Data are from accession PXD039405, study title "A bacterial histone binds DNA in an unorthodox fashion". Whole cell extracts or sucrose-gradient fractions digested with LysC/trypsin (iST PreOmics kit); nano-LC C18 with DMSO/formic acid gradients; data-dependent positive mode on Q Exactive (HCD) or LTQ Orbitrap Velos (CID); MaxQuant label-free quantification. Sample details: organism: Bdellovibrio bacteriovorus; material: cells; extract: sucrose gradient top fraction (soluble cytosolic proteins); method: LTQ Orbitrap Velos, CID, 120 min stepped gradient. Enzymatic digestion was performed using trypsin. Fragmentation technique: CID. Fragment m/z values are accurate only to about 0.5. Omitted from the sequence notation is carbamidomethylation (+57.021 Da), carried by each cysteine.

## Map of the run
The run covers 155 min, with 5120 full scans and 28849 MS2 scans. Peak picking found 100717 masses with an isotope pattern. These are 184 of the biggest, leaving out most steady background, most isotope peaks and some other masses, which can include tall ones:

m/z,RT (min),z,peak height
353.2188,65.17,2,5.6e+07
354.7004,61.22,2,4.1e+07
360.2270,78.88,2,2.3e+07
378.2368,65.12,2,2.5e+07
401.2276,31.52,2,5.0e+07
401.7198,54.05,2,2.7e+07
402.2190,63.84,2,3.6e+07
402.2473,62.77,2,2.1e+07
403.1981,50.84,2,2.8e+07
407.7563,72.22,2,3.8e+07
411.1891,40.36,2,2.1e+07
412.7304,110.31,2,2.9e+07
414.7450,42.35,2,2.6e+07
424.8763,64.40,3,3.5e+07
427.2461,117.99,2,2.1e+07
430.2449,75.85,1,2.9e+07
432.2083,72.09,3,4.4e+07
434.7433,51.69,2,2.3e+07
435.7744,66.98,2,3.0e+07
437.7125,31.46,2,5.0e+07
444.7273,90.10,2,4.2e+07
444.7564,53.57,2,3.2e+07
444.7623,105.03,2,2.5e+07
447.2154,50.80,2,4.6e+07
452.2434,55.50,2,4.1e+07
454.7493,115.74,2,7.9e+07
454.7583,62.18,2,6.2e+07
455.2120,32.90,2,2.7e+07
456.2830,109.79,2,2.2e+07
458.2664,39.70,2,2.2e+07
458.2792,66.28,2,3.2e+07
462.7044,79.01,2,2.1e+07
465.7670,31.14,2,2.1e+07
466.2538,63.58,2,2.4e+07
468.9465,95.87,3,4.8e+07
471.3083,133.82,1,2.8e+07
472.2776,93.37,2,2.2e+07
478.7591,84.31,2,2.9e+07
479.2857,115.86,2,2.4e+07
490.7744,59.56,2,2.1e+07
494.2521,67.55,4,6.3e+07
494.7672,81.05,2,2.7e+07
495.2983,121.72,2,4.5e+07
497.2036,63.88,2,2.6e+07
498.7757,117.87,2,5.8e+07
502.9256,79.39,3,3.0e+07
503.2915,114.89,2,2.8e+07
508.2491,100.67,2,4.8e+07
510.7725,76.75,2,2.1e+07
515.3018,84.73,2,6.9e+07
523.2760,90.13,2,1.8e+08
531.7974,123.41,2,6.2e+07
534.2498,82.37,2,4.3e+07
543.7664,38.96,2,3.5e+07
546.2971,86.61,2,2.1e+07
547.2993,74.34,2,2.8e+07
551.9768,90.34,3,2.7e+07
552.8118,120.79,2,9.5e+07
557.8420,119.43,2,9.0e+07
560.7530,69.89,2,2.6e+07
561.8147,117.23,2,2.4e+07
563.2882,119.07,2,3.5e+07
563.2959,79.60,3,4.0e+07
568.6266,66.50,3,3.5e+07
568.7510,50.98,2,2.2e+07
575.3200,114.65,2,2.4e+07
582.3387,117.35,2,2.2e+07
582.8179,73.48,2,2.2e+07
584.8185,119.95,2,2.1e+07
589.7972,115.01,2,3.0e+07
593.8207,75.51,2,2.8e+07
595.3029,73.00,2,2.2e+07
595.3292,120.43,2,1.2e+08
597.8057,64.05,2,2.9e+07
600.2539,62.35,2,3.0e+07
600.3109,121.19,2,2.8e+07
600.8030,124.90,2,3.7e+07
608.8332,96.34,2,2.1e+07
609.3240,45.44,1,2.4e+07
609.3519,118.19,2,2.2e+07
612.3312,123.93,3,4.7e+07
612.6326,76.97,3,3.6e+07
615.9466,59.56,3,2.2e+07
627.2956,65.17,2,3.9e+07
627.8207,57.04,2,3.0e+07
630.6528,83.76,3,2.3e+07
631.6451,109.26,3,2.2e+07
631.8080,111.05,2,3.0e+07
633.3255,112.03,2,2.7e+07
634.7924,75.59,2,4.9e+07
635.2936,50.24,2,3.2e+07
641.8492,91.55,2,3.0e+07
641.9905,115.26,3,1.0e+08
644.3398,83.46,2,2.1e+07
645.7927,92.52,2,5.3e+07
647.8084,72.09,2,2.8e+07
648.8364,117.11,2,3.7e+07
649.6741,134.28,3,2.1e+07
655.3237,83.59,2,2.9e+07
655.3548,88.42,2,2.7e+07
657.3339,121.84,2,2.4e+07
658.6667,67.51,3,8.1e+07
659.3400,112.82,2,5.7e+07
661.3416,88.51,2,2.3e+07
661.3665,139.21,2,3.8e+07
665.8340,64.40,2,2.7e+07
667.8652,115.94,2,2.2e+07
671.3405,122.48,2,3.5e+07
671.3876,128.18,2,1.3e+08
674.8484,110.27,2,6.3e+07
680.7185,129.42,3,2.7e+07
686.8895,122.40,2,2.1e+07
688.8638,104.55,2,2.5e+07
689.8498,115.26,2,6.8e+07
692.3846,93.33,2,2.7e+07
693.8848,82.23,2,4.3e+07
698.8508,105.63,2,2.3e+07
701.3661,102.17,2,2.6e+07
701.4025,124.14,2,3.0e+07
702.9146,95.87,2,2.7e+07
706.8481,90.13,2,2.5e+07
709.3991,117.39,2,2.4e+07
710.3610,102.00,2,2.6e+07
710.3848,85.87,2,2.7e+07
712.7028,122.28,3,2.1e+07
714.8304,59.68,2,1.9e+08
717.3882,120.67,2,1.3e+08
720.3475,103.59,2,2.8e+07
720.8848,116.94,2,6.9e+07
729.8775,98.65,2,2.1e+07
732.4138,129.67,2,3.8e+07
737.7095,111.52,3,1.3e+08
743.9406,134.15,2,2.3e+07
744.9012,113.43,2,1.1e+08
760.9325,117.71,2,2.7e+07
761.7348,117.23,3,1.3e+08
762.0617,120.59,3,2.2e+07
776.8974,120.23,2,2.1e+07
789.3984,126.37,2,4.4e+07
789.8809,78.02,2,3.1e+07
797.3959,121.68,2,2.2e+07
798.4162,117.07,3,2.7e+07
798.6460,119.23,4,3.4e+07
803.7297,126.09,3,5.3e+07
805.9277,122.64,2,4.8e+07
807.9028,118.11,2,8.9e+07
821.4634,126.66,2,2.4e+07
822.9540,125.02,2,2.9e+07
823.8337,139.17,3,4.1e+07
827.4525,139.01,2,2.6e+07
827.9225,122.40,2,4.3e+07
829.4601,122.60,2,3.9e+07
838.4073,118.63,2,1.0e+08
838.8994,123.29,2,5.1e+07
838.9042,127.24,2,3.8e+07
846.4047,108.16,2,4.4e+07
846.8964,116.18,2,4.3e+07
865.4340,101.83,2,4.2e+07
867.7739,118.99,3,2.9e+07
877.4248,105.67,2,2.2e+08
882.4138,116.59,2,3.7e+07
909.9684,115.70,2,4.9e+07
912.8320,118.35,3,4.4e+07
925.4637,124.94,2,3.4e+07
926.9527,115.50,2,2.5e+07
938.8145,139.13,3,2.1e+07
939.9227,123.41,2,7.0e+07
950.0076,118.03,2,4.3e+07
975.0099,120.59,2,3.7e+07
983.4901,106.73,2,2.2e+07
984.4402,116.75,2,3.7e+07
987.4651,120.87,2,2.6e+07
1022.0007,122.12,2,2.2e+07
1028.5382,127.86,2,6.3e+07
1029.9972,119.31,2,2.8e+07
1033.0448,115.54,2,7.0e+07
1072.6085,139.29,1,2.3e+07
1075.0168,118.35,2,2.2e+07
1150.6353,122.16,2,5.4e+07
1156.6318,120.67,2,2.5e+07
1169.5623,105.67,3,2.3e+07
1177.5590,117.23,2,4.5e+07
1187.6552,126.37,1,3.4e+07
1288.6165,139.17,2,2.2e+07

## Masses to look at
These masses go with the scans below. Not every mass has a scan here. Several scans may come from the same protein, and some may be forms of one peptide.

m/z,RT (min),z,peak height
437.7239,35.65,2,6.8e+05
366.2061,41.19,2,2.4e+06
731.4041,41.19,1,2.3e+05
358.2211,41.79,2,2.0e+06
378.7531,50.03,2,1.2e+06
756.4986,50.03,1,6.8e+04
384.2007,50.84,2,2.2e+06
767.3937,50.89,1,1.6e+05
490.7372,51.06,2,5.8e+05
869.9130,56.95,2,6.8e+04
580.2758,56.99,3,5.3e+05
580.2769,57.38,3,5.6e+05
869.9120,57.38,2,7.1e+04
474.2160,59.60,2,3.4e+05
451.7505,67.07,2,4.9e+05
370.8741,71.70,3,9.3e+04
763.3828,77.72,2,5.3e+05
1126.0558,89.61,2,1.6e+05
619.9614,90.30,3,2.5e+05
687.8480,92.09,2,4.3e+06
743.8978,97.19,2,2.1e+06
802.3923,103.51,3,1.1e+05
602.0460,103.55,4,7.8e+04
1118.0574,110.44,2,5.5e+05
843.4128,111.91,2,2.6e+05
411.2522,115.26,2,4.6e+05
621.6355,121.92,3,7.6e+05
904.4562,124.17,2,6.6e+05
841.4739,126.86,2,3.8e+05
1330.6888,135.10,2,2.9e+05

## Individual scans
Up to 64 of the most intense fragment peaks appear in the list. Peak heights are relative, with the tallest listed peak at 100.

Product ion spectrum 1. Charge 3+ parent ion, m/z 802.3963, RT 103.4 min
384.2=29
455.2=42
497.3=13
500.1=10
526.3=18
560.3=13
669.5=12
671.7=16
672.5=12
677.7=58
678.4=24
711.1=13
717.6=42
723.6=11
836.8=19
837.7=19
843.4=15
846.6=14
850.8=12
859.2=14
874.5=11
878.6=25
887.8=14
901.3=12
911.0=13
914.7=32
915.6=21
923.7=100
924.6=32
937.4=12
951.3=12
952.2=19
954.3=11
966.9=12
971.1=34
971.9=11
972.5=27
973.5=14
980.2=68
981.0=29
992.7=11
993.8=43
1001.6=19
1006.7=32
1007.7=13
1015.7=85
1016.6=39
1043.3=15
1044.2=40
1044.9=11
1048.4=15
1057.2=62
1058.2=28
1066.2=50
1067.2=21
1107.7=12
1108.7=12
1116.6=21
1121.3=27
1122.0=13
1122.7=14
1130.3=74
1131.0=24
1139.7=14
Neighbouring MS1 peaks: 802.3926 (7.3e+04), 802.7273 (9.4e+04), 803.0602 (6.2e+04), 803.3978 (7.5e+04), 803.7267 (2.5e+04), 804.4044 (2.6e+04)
Matched peaks: 560.3 is y(5); 678.4 is b(11)(2+); 717.6 is y(12)(2+); 843.4 is b(7); 846.6 is y(14)(2+); 859.2 is b(14)(2+); 911.0 is y(15)(2+); 923.7 is b(15)(2+); 954.3 is b(8)-H2O; 971.1 is b(16)-H2O(2+); 972.5 is b(8); 973.5 is b(8)+i; 980.2 is b(16)(2+); 1015.7 is b(17)(2+); 1057.2 is b(18)-H2O(2+); 1066.2 is b(18)(2+); 1130.3 is b(19)(2+)
Leading candidate: ELDAREEELNRMETELATQK
P(correct): 98%

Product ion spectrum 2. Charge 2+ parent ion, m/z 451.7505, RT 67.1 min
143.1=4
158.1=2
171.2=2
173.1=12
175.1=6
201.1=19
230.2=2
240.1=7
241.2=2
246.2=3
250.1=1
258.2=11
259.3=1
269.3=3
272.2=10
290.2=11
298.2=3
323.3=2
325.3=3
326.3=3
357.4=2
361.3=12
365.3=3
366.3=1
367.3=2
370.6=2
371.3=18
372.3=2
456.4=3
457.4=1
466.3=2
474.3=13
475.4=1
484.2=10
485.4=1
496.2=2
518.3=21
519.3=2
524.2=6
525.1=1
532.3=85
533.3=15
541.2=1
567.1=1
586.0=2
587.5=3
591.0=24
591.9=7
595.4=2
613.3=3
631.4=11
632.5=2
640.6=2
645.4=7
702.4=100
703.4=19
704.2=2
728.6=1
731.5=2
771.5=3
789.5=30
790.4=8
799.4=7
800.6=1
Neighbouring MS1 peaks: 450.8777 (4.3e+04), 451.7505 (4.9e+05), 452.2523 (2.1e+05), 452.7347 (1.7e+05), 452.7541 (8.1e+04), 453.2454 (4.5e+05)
Matched peaks: 173.1 is a(2); 175.1 is y(1); 201.1 is b(2); 240.1 is b(3)-H2O; 258.2 is b(3); 272.2 is y(2)-H2O; 290.2 is y(2); 323.3 is y(5)(2+); 371.3 is b(4); 372.3 is b(4)+i; 456.4 is a(5); 466.3 is b(5)-H2O; 484.2 is b(5); 485.4 is b(5)+i; 532.3 is y(4); 533.3 is y(4)+i; 595.4 is b(6)-H2O; 613.3 is b(6); 645.4 is y(5); 702.4 is y(6); 703.4 is y(6)+i; 771.5 is y(7)-H2O; 789.5 is y(7); 790.4 is y(7)+i
Leading candidate: ISGILEDR
P(correct): 99%

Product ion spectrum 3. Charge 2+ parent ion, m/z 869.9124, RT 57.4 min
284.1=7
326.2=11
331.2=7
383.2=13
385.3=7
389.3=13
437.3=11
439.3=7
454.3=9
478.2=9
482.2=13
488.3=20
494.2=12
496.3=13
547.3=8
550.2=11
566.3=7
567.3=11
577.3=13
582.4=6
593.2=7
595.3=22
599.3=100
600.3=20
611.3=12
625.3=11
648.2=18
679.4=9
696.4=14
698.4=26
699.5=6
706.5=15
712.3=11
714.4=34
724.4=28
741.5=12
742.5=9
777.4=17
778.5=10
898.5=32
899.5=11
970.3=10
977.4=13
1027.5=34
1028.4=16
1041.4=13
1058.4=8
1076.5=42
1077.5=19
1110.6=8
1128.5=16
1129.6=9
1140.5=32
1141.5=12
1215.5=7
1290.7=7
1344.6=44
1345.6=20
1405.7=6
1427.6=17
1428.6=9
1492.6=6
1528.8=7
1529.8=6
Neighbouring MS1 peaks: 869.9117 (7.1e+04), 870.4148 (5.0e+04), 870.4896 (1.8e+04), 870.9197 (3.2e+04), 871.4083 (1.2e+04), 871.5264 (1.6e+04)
Matched peaks: 582.4 is b(5)-NH3; 593.2 is y(5)-H2O; 599.3 is b(5); 600.3 is b(5)+i; 611.3 is y(5); 698.4 is b(6); 699.5 is b(6)+i; 712.3 is y(6); 898.5 is b(8); 899.5 is b(8)+i; 970.3 is y(8); 1027.5 is b(9); 1028.4 is b(9)+i; 1041.4 is y(9); 1110.6 is b(10)-H2O; 1128.5 is b(10); 1129.6 is b(10)+i; 1140.5 is y(10); 1141.5 is y(10)+i; 1215.5 is b(11); 1344.6 is b(12); 1345.6 is b(12)+i
Leading candidate: IRDVDVAEETSEM(ox)TK
P(correct): 99%

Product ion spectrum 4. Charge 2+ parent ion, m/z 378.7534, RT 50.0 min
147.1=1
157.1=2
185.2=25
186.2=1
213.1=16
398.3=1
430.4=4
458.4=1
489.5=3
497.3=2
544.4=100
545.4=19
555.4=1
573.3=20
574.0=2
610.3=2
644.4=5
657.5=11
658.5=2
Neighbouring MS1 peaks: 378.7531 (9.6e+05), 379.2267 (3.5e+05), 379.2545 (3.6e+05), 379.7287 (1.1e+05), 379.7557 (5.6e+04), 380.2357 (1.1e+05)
Matched peaks: 147.1 is y(1); 185.2 is a(2); 213.1 is b(2); 398.3 is b(4); 430.4 is y(4); 497.3 is b(5); 544.4 is y(5); 545.4 is y(5)+i; 657.5 is y(6); 658.5 is y(6)+i
Leading candidate: VINAVIK
P(correct): 99%

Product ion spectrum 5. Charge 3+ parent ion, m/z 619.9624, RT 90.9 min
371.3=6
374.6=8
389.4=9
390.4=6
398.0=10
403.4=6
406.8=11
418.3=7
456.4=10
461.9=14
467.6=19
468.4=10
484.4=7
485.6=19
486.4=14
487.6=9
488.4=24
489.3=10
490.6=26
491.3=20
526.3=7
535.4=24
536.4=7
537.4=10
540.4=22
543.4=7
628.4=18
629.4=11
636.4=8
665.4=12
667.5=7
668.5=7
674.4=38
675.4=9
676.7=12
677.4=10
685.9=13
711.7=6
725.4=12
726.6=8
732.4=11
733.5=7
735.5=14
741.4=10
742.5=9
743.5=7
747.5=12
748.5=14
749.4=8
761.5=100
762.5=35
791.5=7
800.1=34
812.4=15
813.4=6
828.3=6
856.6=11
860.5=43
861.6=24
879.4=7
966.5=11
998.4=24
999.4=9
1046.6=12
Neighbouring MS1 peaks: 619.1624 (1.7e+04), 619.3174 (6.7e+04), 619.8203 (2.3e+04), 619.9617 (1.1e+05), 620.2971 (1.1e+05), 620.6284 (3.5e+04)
Matched peaks: 371.3 is y(3)-H2O; 389.4 is y(3); 406.8 is b(7)(2+); 488.4 is y(4); 489.3 is y(4)+i; 540.4 is b(10)-H2O(2+); 636.4 is b(12)(2+); 665.4 is b(6); 674.4 is y(6); 675.4 is y(6)+i; 685.9 is b(13)(2+); 711.7 is y(13)(2+); 735.5 is b(14)(2+); 761.5 is y(7); 762.5 is y(7)+i; 800.1 is b(15)(2+); 812.4 is b(7); 813.4 is b(7)+i; 856.6 is b(16)(2+); 860.5 is y(8); 861.6 is y(8)+i; 998.4 is b(9); 999.4 is b(9)+i; 1046.6 is y(10)
Leading candidate: SPHDPMM(ox)GEVSSVVEIK
P(correct): 80%
Runners-up: SPHDPM(ox)MGEVSSVVEIK 20%

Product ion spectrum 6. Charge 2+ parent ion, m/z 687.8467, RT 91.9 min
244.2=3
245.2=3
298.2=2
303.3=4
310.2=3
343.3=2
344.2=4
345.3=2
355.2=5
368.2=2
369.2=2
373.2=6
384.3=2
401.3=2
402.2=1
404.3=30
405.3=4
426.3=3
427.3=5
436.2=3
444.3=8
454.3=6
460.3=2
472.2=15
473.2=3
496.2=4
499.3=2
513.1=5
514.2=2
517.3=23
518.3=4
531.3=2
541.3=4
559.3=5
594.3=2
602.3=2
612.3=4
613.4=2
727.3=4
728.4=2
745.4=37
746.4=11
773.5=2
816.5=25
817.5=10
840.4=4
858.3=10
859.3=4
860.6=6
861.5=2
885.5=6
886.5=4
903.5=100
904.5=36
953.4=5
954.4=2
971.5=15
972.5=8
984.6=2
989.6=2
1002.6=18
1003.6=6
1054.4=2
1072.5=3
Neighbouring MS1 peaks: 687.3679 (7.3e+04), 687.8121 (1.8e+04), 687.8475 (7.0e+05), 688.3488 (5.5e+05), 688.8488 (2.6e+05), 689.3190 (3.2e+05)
Matched peaks: 244.2 is b(3); 303.3 is y(2); 355.2 is b(4)-H2O; 373.2 is b(4); 404.3 is y(3); 405.3 is y(3)+i; 444.3 is a(5); 454.3 is b(5)-H2O; 472.2 is b(5); 473.2 is b(5)+i; 499.3 is y(4)-H2O; 517.3 is y(4); 518.3 is y(4)+i; 541.3 is b(6)-H2O; 559.3 is b(6); 612.3 is b(7)-H2O; 727.3 is b(8)-H2O; 745.4 is y(6); 746.4 is y(6)+i; 816.5 is y(7); 817.5 is y(7)+i; 840.4 is b(9)-H2O; 858.3 is b(9); 859.3 is b(9)+i; 885.5 is y(8)-H2O; 903.5 is y(8); 904.5 is y(8)+i; 953.4 is b(10)-H2O; 954.4 is b(10)-H2O+i; 971.5 is b(10); 972.5 is b(10)+i; 984.6 is y(9)-H2O; 1002.6 is y(9); 1003.6 is y(9)+i; 1072.5 is b(11)
Leading candidate: AGDEVSADLLTQR
P(correct): 99%

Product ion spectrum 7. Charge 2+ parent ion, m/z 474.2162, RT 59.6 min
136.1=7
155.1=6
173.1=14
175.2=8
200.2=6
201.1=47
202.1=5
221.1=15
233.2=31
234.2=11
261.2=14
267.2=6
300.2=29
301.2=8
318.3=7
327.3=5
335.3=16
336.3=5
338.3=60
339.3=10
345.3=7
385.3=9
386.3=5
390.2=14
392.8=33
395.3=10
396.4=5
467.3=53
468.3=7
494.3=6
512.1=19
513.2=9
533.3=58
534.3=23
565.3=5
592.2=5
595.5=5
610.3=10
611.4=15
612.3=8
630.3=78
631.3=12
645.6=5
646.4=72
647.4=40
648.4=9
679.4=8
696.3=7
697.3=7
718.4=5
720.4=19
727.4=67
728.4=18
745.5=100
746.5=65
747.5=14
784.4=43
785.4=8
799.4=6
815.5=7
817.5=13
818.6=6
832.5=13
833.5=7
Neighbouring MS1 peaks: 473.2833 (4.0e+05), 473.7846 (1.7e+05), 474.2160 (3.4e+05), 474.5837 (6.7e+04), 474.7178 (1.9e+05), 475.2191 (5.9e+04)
Matched peaks: 175.2 is y(1); 221.1 is b(2); 300.2 is b(3)-H2O; 318.3 is b(3); 338.3 is y(2); 392.8 is y(6)(2+); 467.3 is y(3); 468.3 is y(3)+i; 592.2 is b(5)-H2O; 610.3 is b(5); 630.3 is y(4); 631.3 is y(4)+i; 727.4 is y(5); 728.4 is y(5)+i; 784.4 is y(6); 785.4 is y(6)+i
Leading candidate: YGPYEYR
P(correct): 99%

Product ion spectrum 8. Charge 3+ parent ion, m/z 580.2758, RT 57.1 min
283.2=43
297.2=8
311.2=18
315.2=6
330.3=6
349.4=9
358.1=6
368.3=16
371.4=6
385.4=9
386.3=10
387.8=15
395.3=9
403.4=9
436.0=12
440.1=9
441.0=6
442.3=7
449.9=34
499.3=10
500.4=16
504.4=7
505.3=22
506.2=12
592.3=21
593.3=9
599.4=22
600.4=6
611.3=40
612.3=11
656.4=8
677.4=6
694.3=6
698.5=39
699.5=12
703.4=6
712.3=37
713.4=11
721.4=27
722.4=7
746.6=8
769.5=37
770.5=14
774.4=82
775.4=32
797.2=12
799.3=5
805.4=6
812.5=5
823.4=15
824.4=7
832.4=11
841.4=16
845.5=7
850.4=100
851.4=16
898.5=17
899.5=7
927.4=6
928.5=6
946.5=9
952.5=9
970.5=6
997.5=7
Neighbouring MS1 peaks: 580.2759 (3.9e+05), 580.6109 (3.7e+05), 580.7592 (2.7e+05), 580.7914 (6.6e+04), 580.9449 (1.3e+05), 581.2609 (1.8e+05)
The same neutral mass as scan 3, in a different charge state and at about the same time. Recurring here: that scan's b(5), b(6), b(8), y(5), y(6) and y(8).
Matched peaks: 368.3 is b(3)-NH3; 385.4 is b(7)(2+) or b(3); 395.3 is y(3); 449.9 is b(8)(2+); 505.3 is b(9)-H2O(2+); 599.4 is b(5); 600.4 is b(5)+i; 611.3 is y(5); 612.3 is y(5)+i; 694.3 is y(6)-H2O; 698.5 is b(6); 699.5 is b(6)+i; 712.3 is y(6); 713.4 is y(6)+i; 746.6 is b(13)(2+); 769.5 is b(7); 770.5 is b(7)+i; 797.2 is b(14)(2+); 823.4 is y(7)-H2O; 841.4 is y(7); 898.5 is b(8); 899.5 is b(8)+i; 952.5 is y(8)-H2O; 970.5 is y(8)
Leading candidate: IRDVDVAEETSEM(ox)TK
P(correct): 99%

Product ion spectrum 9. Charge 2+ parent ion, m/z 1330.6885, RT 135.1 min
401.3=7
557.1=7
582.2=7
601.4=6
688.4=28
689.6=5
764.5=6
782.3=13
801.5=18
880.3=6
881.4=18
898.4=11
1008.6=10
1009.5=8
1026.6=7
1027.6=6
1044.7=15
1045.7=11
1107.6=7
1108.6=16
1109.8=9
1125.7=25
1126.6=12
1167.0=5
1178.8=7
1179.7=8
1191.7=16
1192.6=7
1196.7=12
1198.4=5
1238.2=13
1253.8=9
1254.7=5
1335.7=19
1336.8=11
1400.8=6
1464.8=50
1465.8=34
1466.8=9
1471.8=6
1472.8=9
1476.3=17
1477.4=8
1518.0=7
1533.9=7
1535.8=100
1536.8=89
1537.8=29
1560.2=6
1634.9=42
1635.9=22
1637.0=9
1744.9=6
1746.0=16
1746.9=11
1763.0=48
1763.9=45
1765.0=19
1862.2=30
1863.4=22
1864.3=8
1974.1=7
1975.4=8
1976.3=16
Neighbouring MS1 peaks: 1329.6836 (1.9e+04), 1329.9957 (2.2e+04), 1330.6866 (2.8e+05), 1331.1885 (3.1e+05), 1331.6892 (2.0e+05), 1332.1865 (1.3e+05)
Matched peaks: 582.2 is b(6)-NH3; 601.4 is y(5); 688.4 is y(6); 689.6 is y(6)+i; 782.3 is b(8)-NH3; 801.5 is y(7); 881.4 is b(9)-NH3; 898.4 is b(9); 1008.6 is b(10)-H2O; 1044.7 is y(9); 1045.7 is y(9)+i; 1107.6 is b(11)-H2O; 1108.6 is b(11)-NH3; 1109.8 is b(11)-NH3+i; 1125.7 is b(11); 1126.6 is b(11)+i; 1178.8 is b(12)-H2O; 1179.7 is b(12)-NH3; 1191.7 is y(10); 1192.6 is y(10)+i; 1196.7 is b(12); 1238.2 is y(23)(2+); 1335.7 is y(12); 1336.8 is y(12)+i; 1464.8 is y(13); 1465.8 is y(13)+i; 1518.0 is y(14)-H2O; 1535.8 is y(14); 1536.8 is y(14)+i; 1634.9 is y(15); 1635.9 is y(15)+i; 1744.9 is y(16)-H2O; 1746.0 is y(16)-NH3; 1746.9 is y(16)-NH3+i; 1763.0 is y(16); 1763.9 is y(16)+i
Leading candidate: NAQDGISLVQVAEGSM(ox)NEISSILIR
P(correct): 99%

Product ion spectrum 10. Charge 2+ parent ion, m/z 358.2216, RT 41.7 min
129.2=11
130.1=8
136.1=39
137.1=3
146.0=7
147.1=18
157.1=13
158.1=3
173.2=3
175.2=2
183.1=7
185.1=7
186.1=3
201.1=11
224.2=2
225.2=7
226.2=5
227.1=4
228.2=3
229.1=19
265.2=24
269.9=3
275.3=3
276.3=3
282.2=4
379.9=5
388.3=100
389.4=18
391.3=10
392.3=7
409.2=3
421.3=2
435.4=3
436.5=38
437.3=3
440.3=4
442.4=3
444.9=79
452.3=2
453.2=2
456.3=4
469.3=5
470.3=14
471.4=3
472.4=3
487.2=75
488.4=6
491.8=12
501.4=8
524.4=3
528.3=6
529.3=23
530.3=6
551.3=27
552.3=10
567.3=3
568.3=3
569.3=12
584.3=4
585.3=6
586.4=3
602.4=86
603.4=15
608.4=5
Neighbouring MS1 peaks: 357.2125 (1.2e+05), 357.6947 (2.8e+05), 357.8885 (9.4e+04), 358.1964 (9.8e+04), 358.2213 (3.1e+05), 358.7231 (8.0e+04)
Matched peaks: nothing assigned
Leading candidate: none found

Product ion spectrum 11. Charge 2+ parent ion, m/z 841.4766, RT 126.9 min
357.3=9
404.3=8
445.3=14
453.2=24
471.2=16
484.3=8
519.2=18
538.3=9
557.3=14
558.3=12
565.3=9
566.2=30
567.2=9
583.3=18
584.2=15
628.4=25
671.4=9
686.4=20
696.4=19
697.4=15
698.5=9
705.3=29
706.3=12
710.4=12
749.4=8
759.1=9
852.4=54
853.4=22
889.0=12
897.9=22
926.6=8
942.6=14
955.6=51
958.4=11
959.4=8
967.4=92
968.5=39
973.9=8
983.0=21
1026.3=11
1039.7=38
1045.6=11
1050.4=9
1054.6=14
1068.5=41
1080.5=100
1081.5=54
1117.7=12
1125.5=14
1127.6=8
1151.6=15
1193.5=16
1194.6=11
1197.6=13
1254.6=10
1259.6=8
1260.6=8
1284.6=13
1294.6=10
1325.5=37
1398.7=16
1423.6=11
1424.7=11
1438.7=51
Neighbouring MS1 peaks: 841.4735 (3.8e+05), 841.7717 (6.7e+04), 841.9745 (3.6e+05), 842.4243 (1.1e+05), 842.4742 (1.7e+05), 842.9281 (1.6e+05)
Matched peaks: 357.3 is y(3); 557.3 is y(5); 628.4 is y(6); 710.4 is b(7)-NH3 or y(7)-NH3; 749.4 is y(14)(2+); 955.6 is y(9); 1054.6 is b(10); 1068.5 is y(10); 1125.5 is b(11); 1197.6 is y(11); 1254.6 is b(12); 1284.6 is y(12); 1325.5 is b(13); 1398.7 is y(13); 1438.7 is b(14)
Leading candidate: LAVNSELEVVAEAIPK
P(correct): 75%
Runners-up: LAVNSELEVVAEALPK 20%

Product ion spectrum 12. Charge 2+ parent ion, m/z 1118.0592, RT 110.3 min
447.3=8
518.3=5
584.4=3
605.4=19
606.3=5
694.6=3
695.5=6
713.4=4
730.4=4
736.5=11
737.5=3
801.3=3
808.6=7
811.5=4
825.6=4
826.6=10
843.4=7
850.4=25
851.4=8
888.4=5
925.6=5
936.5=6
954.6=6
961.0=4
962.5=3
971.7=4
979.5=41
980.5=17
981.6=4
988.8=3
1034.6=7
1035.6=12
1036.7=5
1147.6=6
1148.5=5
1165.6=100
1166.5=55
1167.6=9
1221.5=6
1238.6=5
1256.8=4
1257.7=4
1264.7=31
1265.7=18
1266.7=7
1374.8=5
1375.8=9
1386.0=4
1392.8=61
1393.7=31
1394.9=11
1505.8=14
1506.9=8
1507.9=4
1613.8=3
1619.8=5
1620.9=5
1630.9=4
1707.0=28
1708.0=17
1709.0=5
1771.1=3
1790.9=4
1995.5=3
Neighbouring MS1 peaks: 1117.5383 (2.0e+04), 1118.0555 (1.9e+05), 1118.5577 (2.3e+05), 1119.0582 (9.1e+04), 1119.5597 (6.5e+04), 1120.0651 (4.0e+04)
Matched peaks: 447.3 is y(4); 518.3 is y(5); 605.4 is y(6); 606.3 is y(6)+i; 713.4 is b(7)-NH3; 730.4 is b(7); 736.5 is y(7); 737.5 is y(7)+i; 825.6 is b(8)-H2O; 826.6 is b(8)-NH3; 843.4 is b(8); 850.4 is y(8); 851.4 is y(8)+i; 954.6 is b(9)-NH3; 962.5 is y(9)-NH3; 971.7 is b(9); 979.5 is y(9); 980.5 is y(9)+i; 1147.6 is y(11)-H2O; 1165.6 is y(11); 1166.5 is y(11)+i; 1238.6 is b(12)-H2O; 1256.8 is b(12); 1257.7 is b(12)+i; 1264.7 is y(12); 1265.7 is y(12)+i; 1374.8 is y(13)-H2O; 1392.8 is y(13); 1393.7 is y(13)+i; 1505.8 is y(14); 1506.9 is y(14)+i; 1613.8 is b(15)-NH3; 1619.8 is y(15); 1620.9 is y(15)+i; 1630.9 is b(15); 1707.0 is y(16); 1708.0 is y(16)+i
Leading candidate: LQSTVSNIQVSVENMSAANSR
P(correct): 99%

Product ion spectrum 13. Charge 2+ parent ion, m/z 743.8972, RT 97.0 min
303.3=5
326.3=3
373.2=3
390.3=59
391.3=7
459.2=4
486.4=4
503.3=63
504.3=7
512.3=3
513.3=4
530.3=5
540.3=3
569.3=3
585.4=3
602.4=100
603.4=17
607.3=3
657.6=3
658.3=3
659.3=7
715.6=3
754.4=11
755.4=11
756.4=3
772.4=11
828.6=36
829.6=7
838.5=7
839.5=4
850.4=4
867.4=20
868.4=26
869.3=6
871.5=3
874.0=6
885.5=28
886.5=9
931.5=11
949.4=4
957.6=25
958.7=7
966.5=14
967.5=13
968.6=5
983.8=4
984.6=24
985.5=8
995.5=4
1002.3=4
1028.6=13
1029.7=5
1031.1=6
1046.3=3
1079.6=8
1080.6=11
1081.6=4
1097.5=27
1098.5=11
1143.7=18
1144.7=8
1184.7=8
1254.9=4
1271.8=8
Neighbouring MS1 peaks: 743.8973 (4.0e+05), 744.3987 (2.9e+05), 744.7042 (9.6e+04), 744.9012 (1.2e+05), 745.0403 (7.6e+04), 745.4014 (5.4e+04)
Matched peaks: 303.3 is y(2); 326.3 is b(3)-H2O; 373.2 is y(3)-NH3; 390.3 is y(3); 391.3 is y(3)+i; 459.2 is b(4); 486.4 is y(4)-NH3; 503.3 is y(4); 504.3 is y(4)+i; 512.3 is b(5)-H2O; 513.3 is b(5)-NH3; 530.3 is b(5); 585.4 is y(5)-NH3; 602.4 is y(5); 603.4 is y(5)+i; 659.3 is b(6); 715.6 is y(6); 754.4 is b(7)-H2O; 755.4 is b(7)-NH3; 756.4 is b(7)-NH3+i; 772.4 is b(7); 828.6 is y(7); 829.6 is y(7)+i; 867.4 is b(8)-H2O; 868.4 is b(8)-NH3; 869.3 is b(8)-NH3+i; 885.5 is b(8); 886.5 is b(8)+i; 957.6 is y(8); 958.7 is y(8)+i; 966.5 is b(9)-H2O; 984.6 is b(9); 985.5 is b(9)+i; 1028.6 is y(9); 1029.7 is y(9)+i; 1079.6 is b(10)-H2O; 1080.6 is b(10)-NH3; 1081.6 is b(10)-NH3+i; 1097.5 is b(10); 1098.5 is b(10)+i; 1143.7 is y(10); 1144.7 is y(10)+i; 1184.7 is b(11); 1271.8 is y(11)
Leading candidate: NTQDAELIVISQR
P(correct): 99%

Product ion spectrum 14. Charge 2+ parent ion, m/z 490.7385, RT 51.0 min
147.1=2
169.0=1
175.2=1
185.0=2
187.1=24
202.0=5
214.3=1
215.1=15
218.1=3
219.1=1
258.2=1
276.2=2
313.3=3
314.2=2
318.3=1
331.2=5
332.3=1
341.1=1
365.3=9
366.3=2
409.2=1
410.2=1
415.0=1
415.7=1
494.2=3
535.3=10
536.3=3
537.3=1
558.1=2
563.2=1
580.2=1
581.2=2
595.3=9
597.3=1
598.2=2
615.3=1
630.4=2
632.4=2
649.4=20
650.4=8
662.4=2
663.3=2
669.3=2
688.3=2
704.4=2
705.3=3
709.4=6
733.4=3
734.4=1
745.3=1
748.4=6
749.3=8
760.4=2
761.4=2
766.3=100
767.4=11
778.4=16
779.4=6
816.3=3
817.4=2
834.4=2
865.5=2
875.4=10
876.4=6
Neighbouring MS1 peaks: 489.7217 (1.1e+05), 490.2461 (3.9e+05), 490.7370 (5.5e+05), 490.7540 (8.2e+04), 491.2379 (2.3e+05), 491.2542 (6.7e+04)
Matched peaks: 187.1 is a(2); 215.1 is b(2); 494.2 is y(4); 595.3 is y(5); 705.3 is b(7); 709.4 is y(6); 748.4 is y(7)-H2O; 749.3 is y(7)-NH3; 766.3 is y(7); 767.4 is y(7)+i; 816.3 is b(8)-H2O; 834.4 is b(8); 865.5 is y(8)
Leading candidate: DVGNTAFEK
P(correct): 99%

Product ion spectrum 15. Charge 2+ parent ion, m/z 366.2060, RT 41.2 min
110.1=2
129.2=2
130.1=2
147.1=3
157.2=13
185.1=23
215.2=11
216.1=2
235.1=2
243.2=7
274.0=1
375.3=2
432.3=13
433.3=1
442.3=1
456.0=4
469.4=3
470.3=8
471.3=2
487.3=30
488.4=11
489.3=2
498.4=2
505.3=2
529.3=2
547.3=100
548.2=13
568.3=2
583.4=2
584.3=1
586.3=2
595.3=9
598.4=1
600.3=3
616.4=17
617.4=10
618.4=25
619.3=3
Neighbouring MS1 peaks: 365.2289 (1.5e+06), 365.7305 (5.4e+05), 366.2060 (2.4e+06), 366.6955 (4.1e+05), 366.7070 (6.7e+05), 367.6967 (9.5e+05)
Matched peaks: 157.2 is a(2) or y(1)-H2O; 185.1 is b(2); 375.3 is y(3); 432.3 is y(4); 433.3 is y(4)+i; 470.3 is b(5); 471.3 is b(5)+i; 547.3 is y(5); 548.2 is y(5)+i; 600.3 is y(6)-H2O; 618.4 is y(6); 619.3 is y(6)+i
Leading candidate: IADGLSR
P(correct): 98%

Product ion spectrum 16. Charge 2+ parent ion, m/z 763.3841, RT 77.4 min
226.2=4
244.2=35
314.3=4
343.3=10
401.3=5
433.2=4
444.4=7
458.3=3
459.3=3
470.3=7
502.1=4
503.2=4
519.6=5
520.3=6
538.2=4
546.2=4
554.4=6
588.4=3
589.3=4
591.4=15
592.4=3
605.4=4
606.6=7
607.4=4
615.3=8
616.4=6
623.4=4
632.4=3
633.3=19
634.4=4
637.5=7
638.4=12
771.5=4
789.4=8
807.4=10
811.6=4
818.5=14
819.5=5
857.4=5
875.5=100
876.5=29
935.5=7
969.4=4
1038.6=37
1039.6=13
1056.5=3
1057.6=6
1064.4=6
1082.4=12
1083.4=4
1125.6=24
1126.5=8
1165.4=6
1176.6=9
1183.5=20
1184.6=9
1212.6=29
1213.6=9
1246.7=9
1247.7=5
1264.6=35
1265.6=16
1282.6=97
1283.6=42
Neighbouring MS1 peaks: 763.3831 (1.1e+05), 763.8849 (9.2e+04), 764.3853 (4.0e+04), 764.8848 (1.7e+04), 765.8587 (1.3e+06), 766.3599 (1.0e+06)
Matched peaks: 226.2 is y(2)-H2O; 244.2 is y(2); 314.3 is b(3); 343.3 is y(3); 401.3 is b(4); 444.4 is y(4); 470.3 is b(5)-H2O; 591.4 is y(5); 592.4 is y(5)+i; 623.4 is a(6); 633.3 is b(6)-H2O; 634.4 is b(6)-H2O+i; 789.4 is b(8)-H2O; 807.4 is b(8); 818.5 is y(7); 819.5 is y(7)+i; 857.4 is y(8)-H2O; 875.5 is y(8); 876.5 is y(8)+i; 935.5 is b(9); 1038.6 is y(9); 1039.6 is y(9)+i; 1064.4 is b(10)-H2O; 1082.4 is b(10); 1083.4 is b(10)+i; 1125.6 is y(10); 1126.5 is y(10)+i; 1183.5 is b(11); 1184.6 is b(11)+i; 1212.6 is y(11); 1213.6 is y(11)+i; 1264.6 is b(12)-H2O; 1282.6 is b(12); 1283.6 is b(12)+i
Leading candidate: AEISSYGVQM(ox)TVPK
P(correct): 99%

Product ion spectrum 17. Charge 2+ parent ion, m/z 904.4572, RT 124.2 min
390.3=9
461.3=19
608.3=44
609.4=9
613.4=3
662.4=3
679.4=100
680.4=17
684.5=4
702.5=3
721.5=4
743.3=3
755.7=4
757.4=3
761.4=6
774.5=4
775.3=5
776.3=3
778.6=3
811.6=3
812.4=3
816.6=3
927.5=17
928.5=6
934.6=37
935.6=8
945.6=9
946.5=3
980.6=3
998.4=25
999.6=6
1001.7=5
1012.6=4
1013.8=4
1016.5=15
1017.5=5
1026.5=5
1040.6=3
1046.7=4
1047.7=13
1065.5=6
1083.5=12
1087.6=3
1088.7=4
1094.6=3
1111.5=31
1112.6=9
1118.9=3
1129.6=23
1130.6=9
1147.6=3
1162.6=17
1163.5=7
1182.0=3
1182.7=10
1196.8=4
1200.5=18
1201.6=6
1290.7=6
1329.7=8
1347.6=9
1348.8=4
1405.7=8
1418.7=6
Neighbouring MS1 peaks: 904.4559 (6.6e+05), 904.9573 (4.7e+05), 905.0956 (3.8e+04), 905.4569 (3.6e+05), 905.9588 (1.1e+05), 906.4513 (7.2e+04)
Matched peaks: 390.3 is y(3); 461.3 is y(4); 608.3 is y(5); 609.4 is y(5)+i; 662.4 is y(6)-NH3; 679.4 is y(6); 680.4 is y(6)+i; 743.3 is b(7)-H2O; 761.4 is b(7); 774.5 is y(7)-H2O; 927.5 is b(9)-H2O; 934.6 is y(9); 935.6 is y(9)+i; 945.6 is b(9); 946.5 is b(9)+i; 998.4 is b(10)-H2O; 1016.5 is b(10); 1017.5 is b(10)+i; 1047.7 is y(10); 1111.5 is b(11)-H2O; 1112.6 is b(11)-H2O+i; 1129.6 is b(11); 1130.6 is b(11)+i; 1162.6 is y(11); 1163.5 is y(11)+i; 1182.7 is b(12)-H2O; 1200.5 is b(12); 1201.6 is b(12)+i; 1290.7 is y(12); 1329.7 is b(13)-H2O; 1347.6 is b(13); 1348.8 is b(13)+i; 1405.7 is y(13); 1418.7 is b(14)
Leading candidate: ATVMDQDLAAIAFAQSR
P(correct): 99%

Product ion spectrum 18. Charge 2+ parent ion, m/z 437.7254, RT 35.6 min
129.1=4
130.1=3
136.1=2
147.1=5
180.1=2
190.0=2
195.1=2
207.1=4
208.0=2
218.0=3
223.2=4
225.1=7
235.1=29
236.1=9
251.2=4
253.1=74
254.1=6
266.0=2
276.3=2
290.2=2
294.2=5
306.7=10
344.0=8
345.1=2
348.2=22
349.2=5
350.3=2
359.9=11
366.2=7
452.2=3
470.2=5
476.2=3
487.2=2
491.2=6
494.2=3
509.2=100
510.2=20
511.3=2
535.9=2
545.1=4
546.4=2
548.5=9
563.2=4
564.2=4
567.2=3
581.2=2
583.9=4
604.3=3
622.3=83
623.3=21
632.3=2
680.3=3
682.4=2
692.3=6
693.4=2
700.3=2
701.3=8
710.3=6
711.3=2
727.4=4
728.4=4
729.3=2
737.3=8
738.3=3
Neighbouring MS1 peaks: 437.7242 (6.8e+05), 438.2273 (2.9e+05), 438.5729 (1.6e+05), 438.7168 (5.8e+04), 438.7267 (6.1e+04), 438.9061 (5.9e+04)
Matched peaks: 129.1 is y(1)-H2O; 147.1 is y(1); 225.1 is a(2); 235.1 is b(2)-H2O; 253.1 is b(2); 294.2 is y(2); 348.2 is b(3)-H2O; 366.2 is b(3); 476.2 is b(5)-H2O; 491.2 is y(5)-H2O; 494.2 is b(5); 509.2 is y(5); 510.2 is y(5)+i; 563.2 is b(6)-H2O; 581.2 is b(6); 604.3 is y(6)-H2O; 622.3 is y(6); 623.3 is y(6)+i; 710.3 is b(7)-H2O; 711.3 is b(7)-H2O+i; 728.4 is b(7); 729.3 is b(7)+i
Leading candidate: DHIAGSFK
P(correct): 50%
Runners-up: DHLSGAFK 25%; anything else 25%

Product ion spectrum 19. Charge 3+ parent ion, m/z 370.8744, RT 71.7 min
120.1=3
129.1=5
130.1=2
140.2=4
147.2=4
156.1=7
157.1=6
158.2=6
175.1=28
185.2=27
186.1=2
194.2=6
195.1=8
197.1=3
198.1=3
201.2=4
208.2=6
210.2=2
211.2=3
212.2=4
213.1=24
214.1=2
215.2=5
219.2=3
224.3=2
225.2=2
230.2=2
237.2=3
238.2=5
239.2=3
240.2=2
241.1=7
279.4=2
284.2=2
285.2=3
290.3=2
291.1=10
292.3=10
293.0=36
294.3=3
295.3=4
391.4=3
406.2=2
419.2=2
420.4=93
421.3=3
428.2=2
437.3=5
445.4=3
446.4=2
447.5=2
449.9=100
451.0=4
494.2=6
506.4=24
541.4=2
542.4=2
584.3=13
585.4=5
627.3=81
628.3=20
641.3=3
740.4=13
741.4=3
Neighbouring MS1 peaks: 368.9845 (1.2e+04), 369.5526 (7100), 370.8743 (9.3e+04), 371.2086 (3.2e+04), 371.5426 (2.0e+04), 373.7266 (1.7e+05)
Matched peaks: 120.1 is imm(F); 175.1 is y(1); 185.2 is a(2); 213.1 is b(2); 420.4 is b(8)(2+); 449.9 is y(8)(2+); 506.4 is y(9)(2+)
Leading candidate: VLGFHAVDPR
P(correct): 30%
Runners-up: anything else 70%

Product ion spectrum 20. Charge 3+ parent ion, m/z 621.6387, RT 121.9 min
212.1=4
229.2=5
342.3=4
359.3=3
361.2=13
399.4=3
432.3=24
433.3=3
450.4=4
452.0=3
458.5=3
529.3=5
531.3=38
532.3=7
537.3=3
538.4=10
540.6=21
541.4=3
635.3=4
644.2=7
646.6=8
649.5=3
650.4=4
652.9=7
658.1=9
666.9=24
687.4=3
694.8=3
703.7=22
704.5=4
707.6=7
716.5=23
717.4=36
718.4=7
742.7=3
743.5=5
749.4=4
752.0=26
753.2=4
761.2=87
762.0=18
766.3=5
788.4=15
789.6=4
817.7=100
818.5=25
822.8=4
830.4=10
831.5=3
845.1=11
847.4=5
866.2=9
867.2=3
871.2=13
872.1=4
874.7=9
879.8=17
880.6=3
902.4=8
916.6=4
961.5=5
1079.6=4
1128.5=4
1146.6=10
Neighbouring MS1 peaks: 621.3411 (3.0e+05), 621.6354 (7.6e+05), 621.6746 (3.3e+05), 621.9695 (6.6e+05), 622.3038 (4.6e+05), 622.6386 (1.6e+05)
Matched peaks: nothing assigned
Leading candidate: no peptide assigned

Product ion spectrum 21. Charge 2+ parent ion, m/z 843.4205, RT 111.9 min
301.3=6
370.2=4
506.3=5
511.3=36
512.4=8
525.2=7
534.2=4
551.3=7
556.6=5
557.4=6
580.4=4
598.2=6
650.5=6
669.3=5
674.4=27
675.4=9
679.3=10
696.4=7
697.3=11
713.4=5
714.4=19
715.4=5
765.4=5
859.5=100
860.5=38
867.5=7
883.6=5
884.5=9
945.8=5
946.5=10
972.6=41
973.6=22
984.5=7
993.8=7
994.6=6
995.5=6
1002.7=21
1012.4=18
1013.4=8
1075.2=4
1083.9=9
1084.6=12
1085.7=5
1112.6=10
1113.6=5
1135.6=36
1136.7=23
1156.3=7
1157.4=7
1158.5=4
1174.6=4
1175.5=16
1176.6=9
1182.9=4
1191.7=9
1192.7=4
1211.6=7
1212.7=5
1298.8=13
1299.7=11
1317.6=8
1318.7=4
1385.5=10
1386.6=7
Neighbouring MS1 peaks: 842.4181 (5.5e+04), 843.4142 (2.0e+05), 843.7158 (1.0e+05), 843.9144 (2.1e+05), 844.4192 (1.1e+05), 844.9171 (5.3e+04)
Matched peaks: 301.3 is y(3); 370.2 is b(4)-H2O; 511.3 is y(5); 512.4 is y(5)+i; 534.2 is b(5)-NH3; 551.3 is b(5); 674.4 is y(6); 675.4 is y(6)+i; 696.4 is b(6)-H2O; 697.3 is b(6)-NH3; 714.4 is b(6); 715.4 is b(6)+i; 859.5 is y(9); 860.5 is y(9)+i; 867.5 is b(8)-NH3; 884.5 is b(8); 972.6 is y(10); 973.6 is y(10)+i; 984.5 is a(10); 994.6 is b(10)-H2O; 1012.4 is b(10); 1013.4 is b(10)+i; 1135.6 is y(11); 1136.7 is y(11)+i; 1175.5 is b(11); 1176.6 is b(11)+i; 1298.8 is y(12); 1299.7 is y(12)+i
Leading candidate: NDSAYYIGGAYPLGPK
P(correct): 90%

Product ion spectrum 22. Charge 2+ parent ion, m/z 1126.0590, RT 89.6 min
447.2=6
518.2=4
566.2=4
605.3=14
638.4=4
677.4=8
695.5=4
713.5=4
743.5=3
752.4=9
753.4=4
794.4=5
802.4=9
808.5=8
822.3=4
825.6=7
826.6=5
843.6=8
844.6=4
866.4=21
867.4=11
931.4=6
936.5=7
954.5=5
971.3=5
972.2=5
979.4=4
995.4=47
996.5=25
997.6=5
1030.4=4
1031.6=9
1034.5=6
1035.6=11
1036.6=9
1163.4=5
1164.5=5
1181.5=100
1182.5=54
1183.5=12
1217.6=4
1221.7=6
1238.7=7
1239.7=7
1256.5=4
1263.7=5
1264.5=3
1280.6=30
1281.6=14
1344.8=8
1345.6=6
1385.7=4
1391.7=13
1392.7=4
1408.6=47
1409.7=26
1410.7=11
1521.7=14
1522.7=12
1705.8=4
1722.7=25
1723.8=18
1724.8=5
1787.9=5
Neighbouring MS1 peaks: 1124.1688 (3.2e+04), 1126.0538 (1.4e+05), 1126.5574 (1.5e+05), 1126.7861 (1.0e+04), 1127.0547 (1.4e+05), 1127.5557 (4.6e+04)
Relative to scan 12, this peptide measures about 16.00 Da heavier. Recurring here: scan 12's b(8), y(4), y(5) and y(6). Shifted by that mass: that scan's y(7) to 752.4, y(8) to 866.4, y(9) to 995.4, y(11) to 1181.5, y(12) to 1280.6.
Matched peaks: 447.2 is y(4); 518.2 is y(5); 605.3 is y(6); 713.5 is b(7)-NH3; 752.4 is y(7); 753.4 is y(7)+i; 825.6 is b(8)-H2O; 826.6 is b(8)-H2O+i; 843.6 is b(8); 844.6 is b(8)+i; 866.4 is y(8); 867.4 is y(8)+i; 954.5 is b(9)-NH3; 995.4 is y(9); 996.5 is y(9)+i; 1163.4 is y(11)-H2O; 1164.5 is y(11)-NH3; 1181.5 is y(11); 1182.5 is y(11)+i; 1238.7 is b(12)-H2O; 1239.7 is b(12)-NH3; 1280.6 is y(12); 1281.6 is y(12)+i; 1385.7 is b(13); 1391.7 is y(13)-NH3; 1392.7 is y(13)-NH3+i; 1408.6 is y(13); 1409.7 is y(13)+i; 1521.7 is y(14); 1522.7 is y(14)+i; 1722.7 is y(16); 1723.8 is y(16)+i; 1787.9 is b(17)-NH3
Leading candidate: LQSTVSNIQVSVENM(ox)SAANSR
P(correct): 99%

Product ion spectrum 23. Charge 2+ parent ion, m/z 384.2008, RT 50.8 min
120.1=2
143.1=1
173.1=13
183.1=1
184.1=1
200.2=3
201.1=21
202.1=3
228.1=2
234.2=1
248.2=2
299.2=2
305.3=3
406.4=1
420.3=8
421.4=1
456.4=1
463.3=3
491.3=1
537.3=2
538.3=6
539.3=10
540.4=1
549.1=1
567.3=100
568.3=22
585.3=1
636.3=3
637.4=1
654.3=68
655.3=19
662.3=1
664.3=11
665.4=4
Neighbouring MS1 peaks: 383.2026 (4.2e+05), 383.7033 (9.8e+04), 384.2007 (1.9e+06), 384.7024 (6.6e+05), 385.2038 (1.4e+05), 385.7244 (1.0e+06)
Matched peaks: 173.1 is a(2); 201.1 is b(2); 234.2 is y(2); 305.3 is y(3); 420.3 is y(4); 421.4 is y(4)+i; 463.3 is b(4); 567.3 is y(5); 568.3 is y(5)+i; 636.3 is y(6)-H2O; 637.4 is y(6)-H2O+i; 654.3 is y(6); 655.3 is y(6)+i
Leading candidate: ISFDASK
P(correct): 99%

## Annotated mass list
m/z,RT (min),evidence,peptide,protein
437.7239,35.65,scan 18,DHIAGSFK (only a guess),-
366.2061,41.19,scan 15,IADGLSR,Probable DNA-binding stress protein (Q6MNL2)
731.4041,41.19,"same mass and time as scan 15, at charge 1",IADGLSR,Probable DNA-binding stress protein (Q6MNL2)
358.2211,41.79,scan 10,unassigned,-
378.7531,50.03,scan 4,VINAVIK,Putative transcriptional regulator (Q6MIQ0)
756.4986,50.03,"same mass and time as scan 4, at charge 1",VINAVIK,Putative transcriptional regulator (Q6MIQ0)
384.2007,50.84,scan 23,ISFDASK,flaA
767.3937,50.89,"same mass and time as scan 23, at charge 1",ISFDASK,flaA
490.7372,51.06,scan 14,DVGNTAFEK,PorV/PorQ family protein (Q6MIL4)
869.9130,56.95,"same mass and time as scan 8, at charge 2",IRDVDVAEETSEM(ox)TK,flaA
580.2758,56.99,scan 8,IRDVDVAEETSEM(ox)TK,flaA
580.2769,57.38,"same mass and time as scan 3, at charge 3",IRDVDVAEETSEM(ox)TK,flaA
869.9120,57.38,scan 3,IRDVDVAEETSEM(ox)TK,flaA
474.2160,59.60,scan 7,YGPYEYR,PilZ domain-containing protein (Q6MMY7)
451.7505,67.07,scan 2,ISGILEDR,Magnesium transporter MgtE intracellular domain-containing protein (Q6MHY5)
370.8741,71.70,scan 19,VLGFHAVDPR (only a guess),"tadA, if the peptide is right"
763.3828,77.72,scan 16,AEISSYGVQM(ox)TVPK,Putative transcriptional regulator (Q6MIQ0)
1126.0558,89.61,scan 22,LQSTVSNIQVSVENM(ox)SAANSR,flaA
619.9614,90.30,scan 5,SPHDPMM(ox)GEVSSVVEIK (site uncertain),Putative transcriptional regulator (Q6MIQ0)
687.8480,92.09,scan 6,AGDEVSADLLTQR,Probable DNA-binding stress protein (Q6MNL2)
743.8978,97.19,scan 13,NTQDAELIVISQR,Putative transcriptional regulator (Q6MIQ0)
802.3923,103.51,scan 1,ELDAREEELNRMETELATQK,Magnesium transporter MgtE intracellular domain-containing protein (Q6MHY5)
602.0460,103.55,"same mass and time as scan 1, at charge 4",ELDAREEELNRMETELATQK,Magnesium transporter MgtE intracellular domain-containing protein (Q6MHY5)
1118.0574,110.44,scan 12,LQSTVSNIQVSVENMSAANSR,flaA
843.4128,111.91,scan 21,NDSAYYIGGAYPLGPK,PorV/PorQ family protein (Q6MIL4)
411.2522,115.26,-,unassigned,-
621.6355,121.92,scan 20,unassigned,-
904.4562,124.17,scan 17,ATVMDQDLAAIAFAQSR,rsmH
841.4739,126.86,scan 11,LAVNSELEVVAEAIPK (I or L uncertain),rsmH
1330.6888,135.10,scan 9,NAQDGISLVQVAEGSM(ox)NEISSILIR,flaA

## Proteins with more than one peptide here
- Scans 1 and 2: 2 peptides of Magnesium transporter MgtE intracellular domain-containing protein (Bd3399, Q6MHY5). These scans cover residues 146-165 and 182-189 of its 267 residues.
- Scans 3, 8, 9, 12, 22 and 23: 4 peptides of Flagellin (flaA, Q6MQQ2). These scans cover residues 67-91, 160-166 and 215-250 of its 282 residues.
- Scans 4, 5, 13 and 16: 4 peptides of Putative transcriptional regulator (Bd3101, Q6MIQ0). These scans cover residues 89-101, 160-166, 189-205 and 258-271 of its 313 residues.
- Scans 6 and 15: 2 peptides of Probable DNA-binding stress protein (Bd1236, Q6MNL2). These scans cover residues 27-33 and 139-151 of its 167 residues.
- Scans 11 and 17: 2 peptides of Ribosomal RNA small subunit methyltransferase H (rsmH, P62469). These scans cover residues 79-95 and 238-253 of its 328 residues.
- Scans 14 and 21: 2 peptides of PorV/PorQ family protein (Bd3141, Q6MIL4). These scans cover residues 145-160 and 229-237 of its 372 residues.